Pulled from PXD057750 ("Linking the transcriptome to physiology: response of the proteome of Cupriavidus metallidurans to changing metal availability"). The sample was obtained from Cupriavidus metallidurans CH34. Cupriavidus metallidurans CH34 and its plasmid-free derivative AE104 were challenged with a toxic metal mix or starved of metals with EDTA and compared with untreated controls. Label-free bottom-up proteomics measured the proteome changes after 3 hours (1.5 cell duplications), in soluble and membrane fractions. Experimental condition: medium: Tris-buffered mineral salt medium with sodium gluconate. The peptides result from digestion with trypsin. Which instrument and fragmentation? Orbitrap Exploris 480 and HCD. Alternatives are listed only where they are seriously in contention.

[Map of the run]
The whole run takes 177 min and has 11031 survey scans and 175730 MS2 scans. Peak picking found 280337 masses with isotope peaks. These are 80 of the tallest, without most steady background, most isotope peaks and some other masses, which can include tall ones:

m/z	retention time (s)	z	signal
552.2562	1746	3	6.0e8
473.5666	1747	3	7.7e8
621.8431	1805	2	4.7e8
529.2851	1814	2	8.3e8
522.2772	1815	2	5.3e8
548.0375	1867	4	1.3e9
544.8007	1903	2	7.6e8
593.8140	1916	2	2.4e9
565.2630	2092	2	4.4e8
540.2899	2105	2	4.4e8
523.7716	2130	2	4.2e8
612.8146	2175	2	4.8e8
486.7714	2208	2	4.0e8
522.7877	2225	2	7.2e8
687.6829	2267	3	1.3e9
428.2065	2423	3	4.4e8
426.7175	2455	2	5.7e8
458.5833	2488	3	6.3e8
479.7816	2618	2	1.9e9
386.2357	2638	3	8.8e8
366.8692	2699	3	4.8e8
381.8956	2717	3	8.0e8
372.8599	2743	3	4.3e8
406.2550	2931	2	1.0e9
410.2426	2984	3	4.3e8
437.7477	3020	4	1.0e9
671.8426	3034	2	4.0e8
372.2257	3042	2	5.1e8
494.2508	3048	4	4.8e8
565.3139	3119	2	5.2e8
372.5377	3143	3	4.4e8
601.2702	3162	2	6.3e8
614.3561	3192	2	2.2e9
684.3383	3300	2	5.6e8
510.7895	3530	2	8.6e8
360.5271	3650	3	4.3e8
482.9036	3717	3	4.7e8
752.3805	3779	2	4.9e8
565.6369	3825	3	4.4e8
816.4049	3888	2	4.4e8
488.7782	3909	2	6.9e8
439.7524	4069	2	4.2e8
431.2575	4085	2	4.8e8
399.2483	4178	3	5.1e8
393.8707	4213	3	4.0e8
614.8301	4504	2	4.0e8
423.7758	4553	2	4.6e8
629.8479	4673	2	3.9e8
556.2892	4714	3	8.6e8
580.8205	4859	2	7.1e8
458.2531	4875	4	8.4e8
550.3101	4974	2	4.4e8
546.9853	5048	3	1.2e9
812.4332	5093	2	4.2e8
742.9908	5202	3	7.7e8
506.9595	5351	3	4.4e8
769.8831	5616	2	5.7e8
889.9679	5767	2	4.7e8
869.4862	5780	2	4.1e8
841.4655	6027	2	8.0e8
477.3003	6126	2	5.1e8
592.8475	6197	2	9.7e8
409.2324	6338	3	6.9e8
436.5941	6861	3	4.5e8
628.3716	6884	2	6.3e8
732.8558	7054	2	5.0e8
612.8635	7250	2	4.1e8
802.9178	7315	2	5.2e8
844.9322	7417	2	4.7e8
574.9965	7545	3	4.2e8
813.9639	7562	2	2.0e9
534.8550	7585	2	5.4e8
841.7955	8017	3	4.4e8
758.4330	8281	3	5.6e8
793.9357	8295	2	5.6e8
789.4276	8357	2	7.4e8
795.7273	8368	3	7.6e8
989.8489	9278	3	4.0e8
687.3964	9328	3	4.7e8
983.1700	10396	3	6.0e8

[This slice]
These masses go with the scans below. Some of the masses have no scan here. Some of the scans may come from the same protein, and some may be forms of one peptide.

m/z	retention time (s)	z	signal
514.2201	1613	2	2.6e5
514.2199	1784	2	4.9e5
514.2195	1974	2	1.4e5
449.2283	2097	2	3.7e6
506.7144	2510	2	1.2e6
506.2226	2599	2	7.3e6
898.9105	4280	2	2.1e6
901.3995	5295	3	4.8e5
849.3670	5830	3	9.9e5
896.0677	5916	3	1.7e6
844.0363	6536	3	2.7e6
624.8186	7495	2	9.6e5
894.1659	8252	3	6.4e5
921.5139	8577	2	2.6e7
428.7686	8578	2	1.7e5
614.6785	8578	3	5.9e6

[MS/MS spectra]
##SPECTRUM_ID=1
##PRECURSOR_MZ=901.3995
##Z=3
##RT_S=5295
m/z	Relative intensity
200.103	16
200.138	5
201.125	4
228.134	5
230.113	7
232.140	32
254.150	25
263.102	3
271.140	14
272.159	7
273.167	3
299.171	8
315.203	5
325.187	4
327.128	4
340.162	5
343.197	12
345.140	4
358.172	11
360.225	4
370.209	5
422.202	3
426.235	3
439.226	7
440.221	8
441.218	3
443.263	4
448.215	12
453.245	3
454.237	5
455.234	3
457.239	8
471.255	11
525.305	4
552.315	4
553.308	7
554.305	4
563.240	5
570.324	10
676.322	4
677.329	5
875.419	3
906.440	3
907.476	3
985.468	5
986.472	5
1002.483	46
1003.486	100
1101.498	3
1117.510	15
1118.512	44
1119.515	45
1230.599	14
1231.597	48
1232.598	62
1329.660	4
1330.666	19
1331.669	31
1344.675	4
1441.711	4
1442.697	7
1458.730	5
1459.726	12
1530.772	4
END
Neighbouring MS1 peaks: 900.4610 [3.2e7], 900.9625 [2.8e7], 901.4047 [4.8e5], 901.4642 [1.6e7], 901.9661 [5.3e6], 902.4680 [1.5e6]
Explained peaks: 263.10 -> b2 +FD
Proposed sequence: FDMEPNYM[Oxidation]SSSQYQAFAADTVKR (low, 45%); or FDM[Oxidation]EPNYMSSSQYQAFAADTVKR (very low, 15%); or anything else (low, 40%)
From: Extra-cytoplasmic Solute Receptor (bug, Q1LMA5), if the peptide is right
Further peaks fit a co-eluting peptide: LSAAQVIDPTQLDTDGR (2+, m/z 900.46): 201.13 -> b2, 232.14 -> y2, 272.16 -> b3, 343.20 -> b4, 448.22 -> y4, 471.26 -> b5, 563.24 -> y5, 570.32 -> b6, 676.32 -> y6, 1002.48 -> y9, 1117.51 -> y10, 1230.60 -> y11, 1329.66 -> y12

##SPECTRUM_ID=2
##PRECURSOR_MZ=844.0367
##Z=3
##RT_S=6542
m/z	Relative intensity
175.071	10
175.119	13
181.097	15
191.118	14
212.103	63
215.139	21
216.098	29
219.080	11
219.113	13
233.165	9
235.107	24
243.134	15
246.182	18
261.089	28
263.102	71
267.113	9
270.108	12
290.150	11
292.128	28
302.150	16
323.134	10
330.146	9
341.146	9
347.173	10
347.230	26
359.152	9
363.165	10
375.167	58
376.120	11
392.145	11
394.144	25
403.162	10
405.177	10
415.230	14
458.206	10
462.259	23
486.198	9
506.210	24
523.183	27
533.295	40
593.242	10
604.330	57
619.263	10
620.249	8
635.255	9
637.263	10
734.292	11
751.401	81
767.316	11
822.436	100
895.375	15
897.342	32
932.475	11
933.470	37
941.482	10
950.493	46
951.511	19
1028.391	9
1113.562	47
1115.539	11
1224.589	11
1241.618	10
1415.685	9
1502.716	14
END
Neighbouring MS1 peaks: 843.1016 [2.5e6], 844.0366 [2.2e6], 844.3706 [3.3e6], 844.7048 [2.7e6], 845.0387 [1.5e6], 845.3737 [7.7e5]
Explained peaks: 246.18 -> y2 +VK, 347.23 -> y3 +T, 462.26 -> y4 +D, 533.30 -> y5 +A, 604.33 -> y6 +A, 751.40 -> y7 +F, 822.44 -> y8 +A, 950.49 -> y9 +Q, 1113.56 -> y10 +Y, 1241.62 -> y11 +Q, 1415.69 -> y13 +SS, 1502.72 -> y14 +S, 263.10 -> b2 +FD, 394.14 -> b3 +M, 523.18 -> b4 +E, 620.25 -> b5 +P, 734.29 -> b6 +N, 897.34 -> b7 +Y, 1028.39 -> b8 +M, 932.48 -> y9-18, 933.47 -> y9-17, 1224.59 -> y11-17, 235.11 -> a2, 175.07 -> internal SS, 191.12 -> internal AF-28, 212.10 -> internal PN, 216.10 -> internal SQ, 219.08 -> internal MS, 219.11 -> internal AF, 261.09 -> internal ME, 290.15 -> internal AFA, 292.13 -> internal QY, 323.13 -> internal EPN-18, 341.15 -> internal EPN, 347.17 -> internal QAF, 363.17 -> internal YQA, 375.17 -> internal PNY, 376.12 -> internal DME, 405.18 -> internal FAAD, 506.21 -> internal PNYM, 593.24 -> internal PNYMS
Proposed sequence: FDMEPNYMSSSQYQAFAADTVK (high, 99%)
From: Extra-cytoplasmic Solute Receptor (bug, Q1LMA5)

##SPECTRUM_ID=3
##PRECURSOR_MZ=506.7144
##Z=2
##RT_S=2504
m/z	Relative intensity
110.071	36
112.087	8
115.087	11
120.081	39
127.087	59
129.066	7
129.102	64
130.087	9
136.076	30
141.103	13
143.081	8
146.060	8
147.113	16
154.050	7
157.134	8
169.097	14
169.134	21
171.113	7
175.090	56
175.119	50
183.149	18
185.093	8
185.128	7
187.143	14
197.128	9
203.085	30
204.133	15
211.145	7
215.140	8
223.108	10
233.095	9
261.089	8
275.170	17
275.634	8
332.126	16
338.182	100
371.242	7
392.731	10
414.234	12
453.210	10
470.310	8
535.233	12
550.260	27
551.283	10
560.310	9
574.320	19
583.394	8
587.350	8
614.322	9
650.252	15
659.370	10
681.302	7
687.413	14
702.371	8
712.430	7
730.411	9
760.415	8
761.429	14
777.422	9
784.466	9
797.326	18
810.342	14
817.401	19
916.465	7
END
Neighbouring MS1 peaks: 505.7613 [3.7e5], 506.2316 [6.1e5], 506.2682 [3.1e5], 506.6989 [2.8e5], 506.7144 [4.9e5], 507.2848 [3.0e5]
Explained peaks: 175.12 -> y1 +R, 338.18 -> y2 +Y, 453.21 -> y3 +N[Deamidated], 550.26 -> y4 +P, 275.63 -> y4^2, 681.30 -> y5 +M, 810.34 -> y6 +E, 203.09 -> b2 +AM, 332.13 -> b3 +E, 175.09 -> a2, 112.09 -> R-17 immonium, 136.08 -> Y immonium
Proposed sequence: AMEMPN[Deamidated]YR (high, 99%)
From: Extra-cytoplasmic Solute Receptor (bug, Q1LMA5)

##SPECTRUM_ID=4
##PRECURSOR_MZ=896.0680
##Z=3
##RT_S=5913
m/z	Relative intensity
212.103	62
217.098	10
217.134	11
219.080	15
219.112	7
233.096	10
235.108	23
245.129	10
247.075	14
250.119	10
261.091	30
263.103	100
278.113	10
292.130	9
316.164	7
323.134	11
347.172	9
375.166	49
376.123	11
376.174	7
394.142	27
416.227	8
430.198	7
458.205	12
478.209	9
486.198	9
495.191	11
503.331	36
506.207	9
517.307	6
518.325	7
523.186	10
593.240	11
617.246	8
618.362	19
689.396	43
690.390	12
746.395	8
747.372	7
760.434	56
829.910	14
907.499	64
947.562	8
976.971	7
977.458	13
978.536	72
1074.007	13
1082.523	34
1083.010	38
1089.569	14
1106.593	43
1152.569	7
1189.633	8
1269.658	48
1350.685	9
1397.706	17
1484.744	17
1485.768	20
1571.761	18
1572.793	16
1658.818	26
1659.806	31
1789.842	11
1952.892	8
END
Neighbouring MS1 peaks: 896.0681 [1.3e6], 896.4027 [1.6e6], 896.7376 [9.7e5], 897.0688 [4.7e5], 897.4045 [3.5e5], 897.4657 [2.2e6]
Relative to scan 2, the neutral mass is about 156.09 Da heavier. Shared peaks include scan 2's b2, b3 and b4. Moved by the same mass: that scan's y3 to 503.33 (y4 here), y4 to 618.36 (y5 here), y5 to 689.40 (y6 here), y6 to 760.43 (y7 here), y7 to 907.50 (y8 here).
Explained peaks: 503.33 -> y4, 618.36 -> y5 +D, 689.40 -> y6 +A, 760.43 -> y7 +A, 907.50 -> y8 +F, 978.54 -> y9 +A, 1106.59 -> y10 +Q, 1269.66 -> y11 +Y, 1397.71 -> y12 +Q, 1484.74 -> y13 +S, 1571.76 -> y14 +S, 1658.82 -> y15 +S, 829.91 -> y15^2, 1789.84 -> y16 +M, 1952.89 -> y17 +Y, 976.97 -> y17^2, 1082.52 -> y19^2 +PN, 263.10 -> b2 +FD, 394.14 -> b3 +M, 523.19 -> b4 +E, 1089.57 -> y10-17, 1074.01 -> y19-17^2, 235.11 -> a2, 495.19 -> a4, 212.10 -> internal PN, 219.08 -> internal MS, 219.11 -> internal AF, 233.10 -> internal ME-28, 247.08 -> internal DM, 250.12 -> internal NY-28, 261.09 -> internal ME, 278.11 -> internal NY, 292.13 -> internal QY, 347.17 -> internal QAF, 375.17 -> internal PNY, 506.21 -> internal PNYM, 593.24 -> internal PNYMS
Proposed sequence: FDMEPNYMSSSQYQAFAADTVKR (high, 99%)
From: Extra-cytoplasmic Solute Receptor (bug, Q1LMA5)

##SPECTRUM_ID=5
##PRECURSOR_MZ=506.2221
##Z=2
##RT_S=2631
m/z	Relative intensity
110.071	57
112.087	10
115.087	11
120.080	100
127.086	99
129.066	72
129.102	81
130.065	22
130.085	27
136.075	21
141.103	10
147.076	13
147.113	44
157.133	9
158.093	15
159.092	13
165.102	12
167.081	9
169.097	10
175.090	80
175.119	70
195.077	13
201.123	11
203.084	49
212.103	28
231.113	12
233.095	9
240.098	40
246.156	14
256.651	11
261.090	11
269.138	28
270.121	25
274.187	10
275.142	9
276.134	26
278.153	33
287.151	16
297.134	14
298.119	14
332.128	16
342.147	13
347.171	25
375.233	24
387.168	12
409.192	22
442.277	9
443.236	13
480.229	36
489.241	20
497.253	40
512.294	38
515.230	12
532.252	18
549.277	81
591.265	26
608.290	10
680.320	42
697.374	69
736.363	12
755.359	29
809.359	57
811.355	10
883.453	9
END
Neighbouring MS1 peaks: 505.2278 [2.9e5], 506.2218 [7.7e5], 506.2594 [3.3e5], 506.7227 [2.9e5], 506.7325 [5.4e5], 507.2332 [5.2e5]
Relative to scan 3, the neutral mass is about 0.98 Da lighter. Shared peaks include that scan's b2, b3 and y1. Moved by the same mass, divided by the ion's charge: scan 3's y4 to 549.28, y4^2 to 275.14, y5 to 680.32, y6 to 809.36.
Explained peaks: 175.12 -> y1 +R, 549.28 -> y4 +PNY, 275.14 -> y4^2, 680.32 -> y5 +M, 809.36 -> y6 +E, 203.08 -> b2 +AM, 332.13 -> b3 +E, 158.09 -> y1-17, 532.25 -> y4-17, 175.09 -> a2, 112.09 -> R-17 immonium, 136.08 -> Y immonium
Proposed sequence: AMEMPNYR (high, 98%)
From: Extra-cytoplasmic Solute Receptor (bug, Q1LMA5)

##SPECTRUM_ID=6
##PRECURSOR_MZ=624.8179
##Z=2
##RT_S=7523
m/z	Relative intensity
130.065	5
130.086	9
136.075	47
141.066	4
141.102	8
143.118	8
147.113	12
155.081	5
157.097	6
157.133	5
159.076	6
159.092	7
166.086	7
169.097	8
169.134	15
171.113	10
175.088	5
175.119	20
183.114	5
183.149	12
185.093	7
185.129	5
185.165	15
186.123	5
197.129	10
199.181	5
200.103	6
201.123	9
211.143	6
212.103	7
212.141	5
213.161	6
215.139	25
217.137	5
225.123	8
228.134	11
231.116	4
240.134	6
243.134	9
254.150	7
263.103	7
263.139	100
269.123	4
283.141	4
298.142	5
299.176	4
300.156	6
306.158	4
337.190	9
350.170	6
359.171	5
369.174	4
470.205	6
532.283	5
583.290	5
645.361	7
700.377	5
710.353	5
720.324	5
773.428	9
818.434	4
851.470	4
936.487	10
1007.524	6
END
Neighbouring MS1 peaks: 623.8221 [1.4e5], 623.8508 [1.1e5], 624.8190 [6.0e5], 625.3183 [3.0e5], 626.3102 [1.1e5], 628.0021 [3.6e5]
Explained peaks: 166.09 -> y1 +F, 263.14 -> y2 +P, 350.17 -> y3 +S, 818.43 -> y8, 243.13 -> b2 +EL, 300.16 -> b3 +G, 700.38 -> b7, 225.12 -> b2-18, 470.21 -> b5-18, 583.29 -> b6-18, 215.14 -> a2
Proposed sequence: ELGMGIVQASPF (high, 99%)
From: Extra-cytoplasmic Solute Receptor (bug, Q1LMA5)

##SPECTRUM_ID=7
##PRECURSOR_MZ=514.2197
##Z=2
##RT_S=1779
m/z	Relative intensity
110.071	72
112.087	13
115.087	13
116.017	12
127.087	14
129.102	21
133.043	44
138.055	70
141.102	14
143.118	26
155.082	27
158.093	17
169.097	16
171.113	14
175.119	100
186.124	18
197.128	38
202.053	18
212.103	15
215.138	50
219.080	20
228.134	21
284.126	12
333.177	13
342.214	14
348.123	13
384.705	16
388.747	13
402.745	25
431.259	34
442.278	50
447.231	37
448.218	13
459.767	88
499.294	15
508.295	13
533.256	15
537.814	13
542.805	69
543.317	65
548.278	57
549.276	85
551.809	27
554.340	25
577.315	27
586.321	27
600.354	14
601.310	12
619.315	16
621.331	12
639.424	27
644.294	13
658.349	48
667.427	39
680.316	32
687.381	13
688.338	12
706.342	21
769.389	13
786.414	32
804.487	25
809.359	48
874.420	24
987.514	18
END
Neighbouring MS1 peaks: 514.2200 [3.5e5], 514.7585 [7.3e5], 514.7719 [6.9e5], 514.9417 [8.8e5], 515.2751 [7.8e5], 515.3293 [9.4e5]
Compared with scan 5, the neutral mass is about 16.00 Da heavier. Shared peaks include that scan's y1, y4, y5 and y6. Moved by the same mass: that scan's b2 to 219.08, b3 to 348.12.
Explained peaks: 175.12 -> y1 +R, 549.28 -> y4 +PNY, 680.32 -> y5 +M, 809.36 -> y6 +E, 219.08 -> b2 +AM[Oxidation], 348.12 -> b3 +E, 158.09 -> y1-17, 155.08 -> b2-64, 284.13 -> b3-64, 112.09 -> R-17 immonium
Proposed sequence: AM[Oxidation]EMPNYR (high, 99%)
From: Extra-cytoplasmic Solute Receptor (bug, Q1LMA5)
Further peaks fit a co-eluting peptide: RVLGQLHGGPSSC[Carbamidomethyl]SATGTNR (4+, m/z 514.51): 447.23 -> y4, 548.28 -> y5, 554.34 -> b5, 619.32 -> y6, 667.43 -> b6, 706.34 -> y7, 804.49 -> b7

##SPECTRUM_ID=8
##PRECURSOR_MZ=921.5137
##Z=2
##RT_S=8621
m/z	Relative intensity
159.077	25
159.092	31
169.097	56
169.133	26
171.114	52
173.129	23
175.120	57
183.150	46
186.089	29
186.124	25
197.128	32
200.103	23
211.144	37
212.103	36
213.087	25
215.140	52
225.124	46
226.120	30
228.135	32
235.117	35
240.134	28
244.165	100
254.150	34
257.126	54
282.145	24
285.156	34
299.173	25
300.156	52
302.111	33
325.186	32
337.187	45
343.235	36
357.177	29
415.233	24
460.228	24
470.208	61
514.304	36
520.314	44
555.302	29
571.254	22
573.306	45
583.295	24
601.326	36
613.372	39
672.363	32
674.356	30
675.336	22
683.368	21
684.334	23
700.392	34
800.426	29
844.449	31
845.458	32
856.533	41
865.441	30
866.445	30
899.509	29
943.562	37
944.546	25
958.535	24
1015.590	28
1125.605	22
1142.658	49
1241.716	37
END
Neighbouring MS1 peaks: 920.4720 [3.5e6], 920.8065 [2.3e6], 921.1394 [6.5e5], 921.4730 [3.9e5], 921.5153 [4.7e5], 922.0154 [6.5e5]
Against scan 6, this peptide measures about 593.39 Da heavier. Shared peaks include scan 6's b3. Shifted by that mass: scan 6's y2 to 856.53 (y8 here), y3 to 943.56 (y9 here).
Explained peaks: 244.17 -> y2 +PK, 343.24 -> y3 +V, 856.53 -> y8, 943.56 -> y9 +S, 1142.66 -> y11 +QA, 1241.72 -> y12 +V, 300.16 -> b3 +ELG, 225.12 -> b2-18, 282.15 -> b3-18, 470.21 -> b5-18, 583.30 -> b6-18, 215.14 -> a2, 299.17 -> internal VQA, 415.23 -> internal PFGL, 514.30 -> internal PFGLV, 613.37 -> internal PFGLVV
Proposed sequence: ELGMGIVQASPFGLVVPK (fairly high, 90%)
From: Extra-cytoplasmic Solute Receptor (bug, Q1LMA5)

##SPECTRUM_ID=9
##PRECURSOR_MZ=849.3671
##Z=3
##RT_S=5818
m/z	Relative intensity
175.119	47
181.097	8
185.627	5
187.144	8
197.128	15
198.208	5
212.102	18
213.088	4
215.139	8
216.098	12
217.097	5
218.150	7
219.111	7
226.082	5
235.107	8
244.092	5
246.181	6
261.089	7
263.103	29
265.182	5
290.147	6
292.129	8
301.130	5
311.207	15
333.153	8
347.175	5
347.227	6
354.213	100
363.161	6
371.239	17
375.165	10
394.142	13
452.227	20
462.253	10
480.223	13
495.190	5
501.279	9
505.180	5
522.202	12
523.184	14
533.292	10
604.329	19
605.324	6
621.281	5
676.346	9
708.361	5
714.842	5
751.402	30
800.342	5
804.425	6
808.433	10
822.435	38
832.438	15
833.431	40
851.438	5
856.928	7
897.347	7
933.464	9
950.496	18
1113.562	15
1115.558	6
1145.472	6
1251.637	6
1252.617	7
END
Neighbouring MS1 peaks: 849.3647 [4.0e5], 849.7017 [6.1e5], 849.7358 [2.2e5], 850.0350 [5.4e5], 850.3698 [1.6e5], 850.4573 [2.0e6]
Compared with scan 2, the neutral mass is about 15.99 Da heavier. Shared peaks include scan 2's y3, y4, y5, y6, y7, y8, y9 and y10.
Explained peaks: 246.18 -> y2 +VK, 347.23 -> y3 +T, 462.25 -> y4 +D, 533.29 -> y5 +A, 604.33 -> y6 +A, 751.40 -> y7 +F, 822.44 -> y8 +A, 950.50 -> y9 +Q, 1113.56 -> y10 +Y, 800.34 -> y21^3, 263.10 -> b2 +FD, 394.14 -> b3 +M, 523.18 -> b4 +E, 897.35 -> b7 +PNY, 804.43 -> y8-18, 933.46 -> y9-17, 505.18 -> b4-18, 235.11 -> a2, 495.19 -> a4, 290.15 -> internal AFA, 375.17 -> internal PNY, 522.20 -> internal PNYM[Oxidation]
Proposed sequence: FDMEPNYM[Oxidation]SSSQYQAFAADTVK (high, 99%)
From: Extra-cytoplasmic Solute Receptor (bug, Q1LMA5)

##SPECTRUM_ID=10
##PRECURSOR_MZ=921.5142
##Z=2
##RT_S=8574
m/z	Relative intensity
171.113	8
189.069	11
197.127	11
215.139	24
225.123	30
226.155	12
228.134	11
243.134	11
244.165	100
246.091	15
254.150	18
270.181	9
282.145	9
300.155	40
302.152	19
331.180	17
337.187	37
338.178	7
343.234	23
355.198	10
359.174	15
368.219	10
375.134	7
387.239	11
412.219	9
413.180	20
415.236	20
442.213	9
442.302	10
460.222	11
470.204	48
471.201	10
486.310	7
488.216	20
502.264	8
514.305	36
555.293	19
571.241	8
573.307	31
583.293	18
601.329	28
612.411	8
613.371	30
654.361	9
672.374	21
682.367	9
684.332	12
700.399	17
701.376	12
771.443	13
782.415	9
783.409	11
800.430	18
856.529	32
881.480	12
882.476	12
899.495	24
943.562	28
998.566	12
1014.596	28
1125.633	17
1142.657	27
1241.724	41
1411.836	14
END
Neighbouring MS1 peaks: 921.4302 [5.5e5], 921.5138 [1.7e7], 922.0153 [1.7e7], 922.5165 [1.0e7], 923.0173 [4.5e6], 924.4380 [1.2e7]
Same precursor as scan 8. The peaks in common include that scan's b3, y2, y3, y8, y9, y11 and y12.
Explained peaks: 244.17 -> y2 +PK, 343.23 -> y3 +V, 442.30 -> y4 +V, 612.41 -> y6 +GL, 856.53 -> y8 +PF, 943.56 -> y9 +S, 1014.60 -> y10 +A, 1142.66 -> y11 +Q, 1241.72 -> y12 +V, 1411.84 -> y14 +GI, 243.13 -> b2 +EL, 300.16 -> b3 +G, 488.22 -> b5 +MG, 226.16 -> y2-18, 1125.63 -> y11-17, 225.12 -> b2-18, 282.15 -> b3-18, 470.20 -> b5-18, 583.29 -> b6-18, 215.14 -> a2, 460.22 -> a5, 171.11 -> internal LG, 189.07 -> internal GM, 197.13 -> internal VP, 228.13 -> internal VQ, 246.09 -> internal GMG, 270.18 -> internal GIV, 302.15 -> internal LGM, 359.17 -> internal LGMG, 415.24 -> internal PFGL, 514.31 -> internal PFGLV, 613.37 -> internal PFGLVV
Proposed sequence: ELGMGIVQASPFGLVVPK (high, 99%)
From: Extra-cytoplasmic Solute Receptor (bug, Q1LMA5)

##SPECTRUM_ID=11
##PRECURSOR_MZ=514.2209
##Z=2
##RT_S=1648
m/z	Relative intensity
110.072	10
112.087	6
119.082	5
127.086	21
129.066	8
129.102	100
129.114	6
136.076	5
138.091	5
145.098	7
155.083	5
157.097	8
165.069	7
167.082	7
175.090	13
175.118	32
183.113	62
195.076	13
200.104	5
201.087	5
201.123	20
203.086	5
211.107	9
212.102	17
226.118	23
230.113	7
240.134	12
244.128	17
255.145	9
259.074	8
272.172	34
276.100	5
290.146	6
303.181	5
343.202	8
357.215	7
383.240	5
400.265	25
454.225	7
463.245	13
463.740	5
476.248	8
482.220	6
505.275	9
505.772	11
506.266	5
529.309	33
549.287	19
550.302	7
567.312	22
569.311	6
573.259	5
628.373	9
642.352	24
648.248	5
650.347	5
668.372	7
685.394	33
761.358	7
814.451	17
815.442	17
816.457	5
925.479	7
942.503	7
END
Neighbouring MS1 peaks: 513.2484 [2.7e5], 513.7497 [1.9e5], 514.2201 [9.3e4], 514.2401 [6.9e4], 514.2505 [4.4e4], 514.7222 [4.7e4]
Compared with scan 5, this peptide measures about 16.00 Da heavier. The peaks in common include that scan's b2, y1 and y4.
Explained peaks: 175.12 -> y1 +R, 549.29 -> y4 +PNY, 203.09 -> b2 +AM, 761.36 -> y6-64, 175.09 -> a2, 482.22 -> precursor-64^2, 112.09 -> R-17 immonium, 129.11 -> R immonium, 136.08 -> Y immonium
Proposed sequence: AMEM[Oxidation]PNYR (fairly high, 90%)
From: Extra-cytoplasmic Solute Receptor (bug, Q1LMA5)

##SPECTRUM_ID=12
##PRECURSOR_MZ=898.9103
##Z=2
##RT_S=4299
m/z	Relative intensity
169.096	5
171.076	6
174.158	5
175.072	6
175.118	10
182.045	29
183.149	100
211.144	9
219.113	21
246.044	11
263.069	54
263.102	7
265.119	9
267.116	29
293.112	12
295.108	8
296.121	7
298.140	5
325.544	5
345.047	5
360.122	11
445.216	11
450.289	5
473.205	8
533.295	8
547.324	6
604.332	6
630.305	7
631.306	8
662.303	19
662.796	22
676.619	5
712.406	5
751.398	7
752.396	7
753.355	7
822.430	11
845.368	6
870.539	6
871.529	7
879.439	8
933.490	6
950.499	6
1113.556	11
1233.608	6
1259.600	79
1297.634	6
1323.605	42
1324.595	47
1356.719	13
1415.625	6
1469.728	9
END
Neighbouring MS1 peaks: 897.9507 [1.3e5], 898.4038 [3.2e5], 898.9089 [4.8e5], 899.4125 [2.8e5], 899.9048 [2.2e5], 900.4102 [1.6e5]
Relative to scan 2, the neutral mass is about 733.28 Da lighter. The peaks in common include scan 2's y5, y6, y7, y8, y9 and y10. Shifted by that mass: scan 2's b8 to 295.11 (b2 here).
Explained peaks: 533.30 -> y5, 604.33 -> y6 +A, 751.40 -> y7 +F, 822.43 -> y8 +A, 950.50 -> y9 +Q, 1113.56 -> y10 +Y, 295.11 -> b2 +YM, 267.12 -> a2
Proposed sequence: YMSSSQYQAFAADTVK (fairly high, 90%)
From: Extra-cytoplasmic Solute Receptor (bug, Q1LMA5)

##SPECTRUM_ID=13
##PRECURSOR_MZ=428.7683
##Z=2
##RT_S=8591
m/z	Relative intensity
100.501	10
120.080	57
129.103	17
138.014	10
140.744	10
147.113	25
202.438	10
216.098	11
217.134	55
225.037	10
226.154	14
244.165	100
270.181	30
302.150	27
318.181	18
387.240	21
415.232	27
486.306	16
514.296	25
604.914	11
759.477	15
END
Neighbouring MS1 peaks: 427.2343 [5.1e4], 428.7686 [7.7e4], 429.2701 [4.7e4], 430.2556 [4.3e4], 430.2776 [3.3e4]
Explained peaks: 147.11 -> y1 +K, 244.17 -> y2 +P, 759.48 -> y7, 302.15 -> b3 +PFG, 415.23 -> b4 +L, 514.30 -> b5 +V, 129.10 -> y1-18, 226.15 -> y2-18, 217.13 -> a2, 387.24 -> a4, 486.31 -> a5, 270.18 -> internal GLV, 318.18 -> internal FGL, 120.08 -> F immonium
Proposed sequence: PFGLVVPK (high, 99%)
From: Extra-cytoplasmic Solute Receptor (bug, Q1LMA5)

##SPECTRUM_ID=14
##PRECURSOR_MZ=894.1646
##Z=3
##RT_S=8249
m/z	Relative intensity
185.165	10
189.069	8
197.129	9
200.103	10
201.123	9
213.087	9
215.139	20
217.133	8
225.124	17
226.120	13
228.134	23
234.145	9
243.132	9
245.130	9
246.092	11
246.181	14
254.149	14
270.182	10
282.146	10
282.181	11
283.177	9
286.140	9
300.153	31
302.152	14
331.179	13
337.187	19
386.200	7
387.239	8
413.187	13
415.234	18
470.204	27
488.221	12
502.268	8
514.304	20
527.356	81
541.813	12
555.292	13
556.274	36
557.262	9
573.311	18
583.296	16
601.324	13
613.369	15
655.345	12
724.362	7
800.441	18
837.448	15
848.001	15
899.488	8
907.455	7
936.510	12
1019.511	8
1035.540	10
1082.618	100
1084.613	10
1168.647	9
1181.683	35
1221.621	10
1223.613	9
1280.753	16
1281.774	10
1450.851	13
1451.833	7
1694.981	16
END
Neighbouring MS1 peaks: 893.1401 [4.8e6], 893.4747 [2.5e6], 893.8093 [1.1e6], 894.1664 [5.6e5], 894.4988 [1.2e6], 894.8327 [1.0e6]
Explained peaks: 246.18 -> y2 +VK, 527.36 -> y5 +PAI, 800.44 -> y8 +GTD, 1082.62 -> y10 +PK[Carbamidomethyl], 541.81 -> y10^2, 1181.68 -> y11 +V, 1280.75 -> y12 +V, 1450.85 -> y14 +GL, 1694.98 -> y16 +PF, 848.00 -> y16^2, 243.13 -> b2 +EL, 300.15 -> b3 +G, 488.22 -> b5 +MG, 225.12 -> b2-18, 282.15 -> b3-18, 413.19 -> b4-18, 470.20 -> b5-18, 583.30 -> b6-18, 215.14 -> a2, 189.07 -> internal GM, 197.13 -> internal VP, 200.10 -> internal QA, 213.09 -> internal DP, 217.13 -> internal PF-28, 228.13 -> internal VQ, 245.13 -> internal PF, 246.09 -> internal GMG, 270.18 -> internal GIV, 282.18 -> internal PAI, 283.18 -> internal PK[Carbamidomethyl], 302.15 -> internal LGM, 386.20 -> internal VQAS, 415.23 -> internal PFGL, 514.30 -> internal PFGLV, 556.27 -> internal PK[Carbamidomethyl]GTD, 613.37 -> internal PFGLVV
Proposed sequence: ELGMGIVQASPFGLVVPK[Carbamidomethyl]GTDPAIVK (low, 40%); or anything else (low, 60%)
From: Extra-cytoplasmic Solute Receptor (bug, Q1LMA5), if the peptide is right

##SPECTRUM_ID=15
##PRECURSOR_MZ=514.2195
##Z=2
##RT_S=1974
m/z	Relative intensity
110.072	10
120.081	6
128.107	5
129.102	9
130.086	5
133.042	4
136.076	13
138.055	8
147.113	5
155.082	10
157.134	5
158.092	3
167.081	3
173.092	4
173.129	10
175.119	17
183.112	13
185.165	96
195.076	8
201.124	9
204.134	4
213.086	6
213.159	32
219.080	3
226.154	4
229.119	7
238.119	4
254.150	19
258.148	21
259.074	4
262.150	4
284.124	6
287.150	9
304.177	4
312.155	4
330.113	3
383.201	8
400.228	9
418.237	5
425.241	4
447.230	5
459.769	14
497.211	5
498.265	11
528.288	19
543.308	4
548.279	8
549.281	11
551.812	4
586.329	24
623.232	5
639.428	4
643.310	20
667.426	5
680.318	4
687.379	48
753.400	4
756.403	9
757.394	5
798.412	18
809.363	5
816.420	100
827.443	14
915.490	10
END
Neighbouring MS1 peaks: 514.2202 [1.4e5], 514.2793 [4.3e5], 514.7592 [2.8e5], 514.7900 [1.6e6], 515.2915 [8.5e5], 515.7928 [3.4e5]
The same precursor as scan 7, but 3 min later. Recurring here: that scan's b2, y1, y4, y5 and y6.
Explained peaks: 175.12 -> y1 +R, 549.28 -> y4 +PNY, 680.32 -> y5 +M, 809.36 -> y6 +E, 219.08 -> b2 +AM[Oxidation], 158.09 -> y1-17, 155.08 -> b2-64, 284.12 -> b3-64, 330.11 -> b3-18, 136.08 -> Y immonium
Proposed sequence: AM[Oxidation]EMPNYR (fairly high, 90%)
From: Extra-cytoplasmic Solute Receptor (bug, Q1LMA5)

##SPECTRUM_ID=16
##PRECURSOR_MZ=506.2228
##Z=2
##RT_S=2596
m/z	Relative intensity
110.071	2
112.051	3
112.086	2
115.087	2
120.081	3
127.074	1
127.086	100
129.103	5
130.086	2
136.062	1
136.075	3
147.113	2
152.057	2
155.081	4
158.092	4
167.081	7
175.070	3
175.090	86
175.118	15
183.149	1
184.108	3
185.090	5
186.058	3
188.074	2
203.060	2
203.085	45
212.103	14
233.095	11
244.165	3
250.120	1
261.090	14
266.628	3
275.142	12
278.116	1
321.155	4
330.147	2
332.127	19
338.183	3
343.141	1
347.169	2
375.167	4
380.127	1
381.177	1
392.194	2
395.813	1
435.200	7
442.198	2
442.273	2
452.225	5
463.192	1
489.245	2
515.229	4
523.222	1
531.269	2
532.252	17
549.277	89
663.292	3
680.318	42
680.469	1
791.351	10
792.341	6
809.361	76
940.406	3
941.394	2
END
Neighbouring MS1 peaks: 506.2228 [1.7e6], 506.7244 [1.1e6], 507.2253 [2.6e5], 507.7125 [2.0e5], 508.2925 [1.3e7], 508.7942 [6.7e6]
The same precursor as scan 5. Shared peaks include that scan's b2, b3, y1, y4, y4^2, y5 and y6.
Explained peaks: 175.12 -> y1 +R, 338.18 -> y2 +Y, 452.23 -> y3 +N, 549.28 -> y4 +P, 275.14 -> y4^2, 680.32 -> y5 +M, 809.36 -> y6 +E, 940.41 -> y7 +M, 203.09 -> b2 +AM, 332.13 -> b3 +E, 158.09 -> y1-17, 321.16 -> y2-17, 435.20 -> y3-17, 531.27 -> y4-18, 532.25 -> y4-17, 266.63 -> y4-17^2, 663.29 -> y5-17, 791.35 -> y6-18, 792.34 -> y6-17, 175.09 -> a2, 184.11 -> internal PN-28, 212.10 -> internal PN, 233.10 -> internal ME-28, 250.12 -> internal NY-28, 261.09 -> internal ME, 278.12 -> internal NY, 343.14 -> internal MPN, 375.17 -> internal PNY, 112.09 -> R-17 immonium, 136.08 -> Y immonium
Proposed sequence: AMEMPNYR (high, 99%)
From: Extra-cytoplasmic Solute Receptor (bug, Q1LMA5)

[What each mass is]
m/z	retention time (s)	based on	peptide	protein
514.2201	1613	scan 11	AMEM[Oxidation]PNYR	bug
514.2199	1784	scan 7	AM[Oxidation]EMPNYR	bug
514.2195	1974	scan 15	AM[Oxidation]EMPNYR	bug
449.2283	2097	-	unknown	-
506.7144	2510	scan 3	AMEMPN[Deamidated]YR	bug
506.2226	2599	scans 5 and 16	AMEMPNYR	bug
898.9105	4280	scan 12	YMSSSQYQAFAADTVK	bug
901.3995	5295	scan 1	FDMEPNYM[Oxidation]SSSQYQAFAADTVKR (only a guess)	bug, if the peptide is right
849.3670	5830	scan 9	FDMEPNYM[Oxidation]SSSQYQAFAADTVK	bug
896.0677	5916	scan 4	FDMEPNYMSSSQYQAFAADTVKR	bug
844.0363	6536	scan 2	FDMEPNYMSSSQYQAFAADTVK	bug
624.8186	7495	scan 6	ELGMGIVQASPF	bug
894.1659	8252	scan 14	ELGMGIVQASPFGLVVPK[Carbamidomethyl]GTDPAIVK (only a guess)	bug, if the peptide is right
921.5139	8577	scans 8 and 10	ELGMGIVQASPFGLVVPK	bug
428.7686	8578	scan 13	PFGLVVPK	bug
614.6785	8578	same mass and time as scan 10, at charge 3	ELGMGIVQASPFGLVVPK	bug

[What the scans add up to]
- Scans 2, 3, 4, 5, 6, 7, 8, 9, 10, 11, 12, 13, 15 and 16: 7 peptides of Extra-cytoplasmic Solute Receptor (bug, Q1LMA5). These scans cover residues 244-261, 278-285 and 291-313 of its 327 residues. Scans 1 and 14 may belong here too.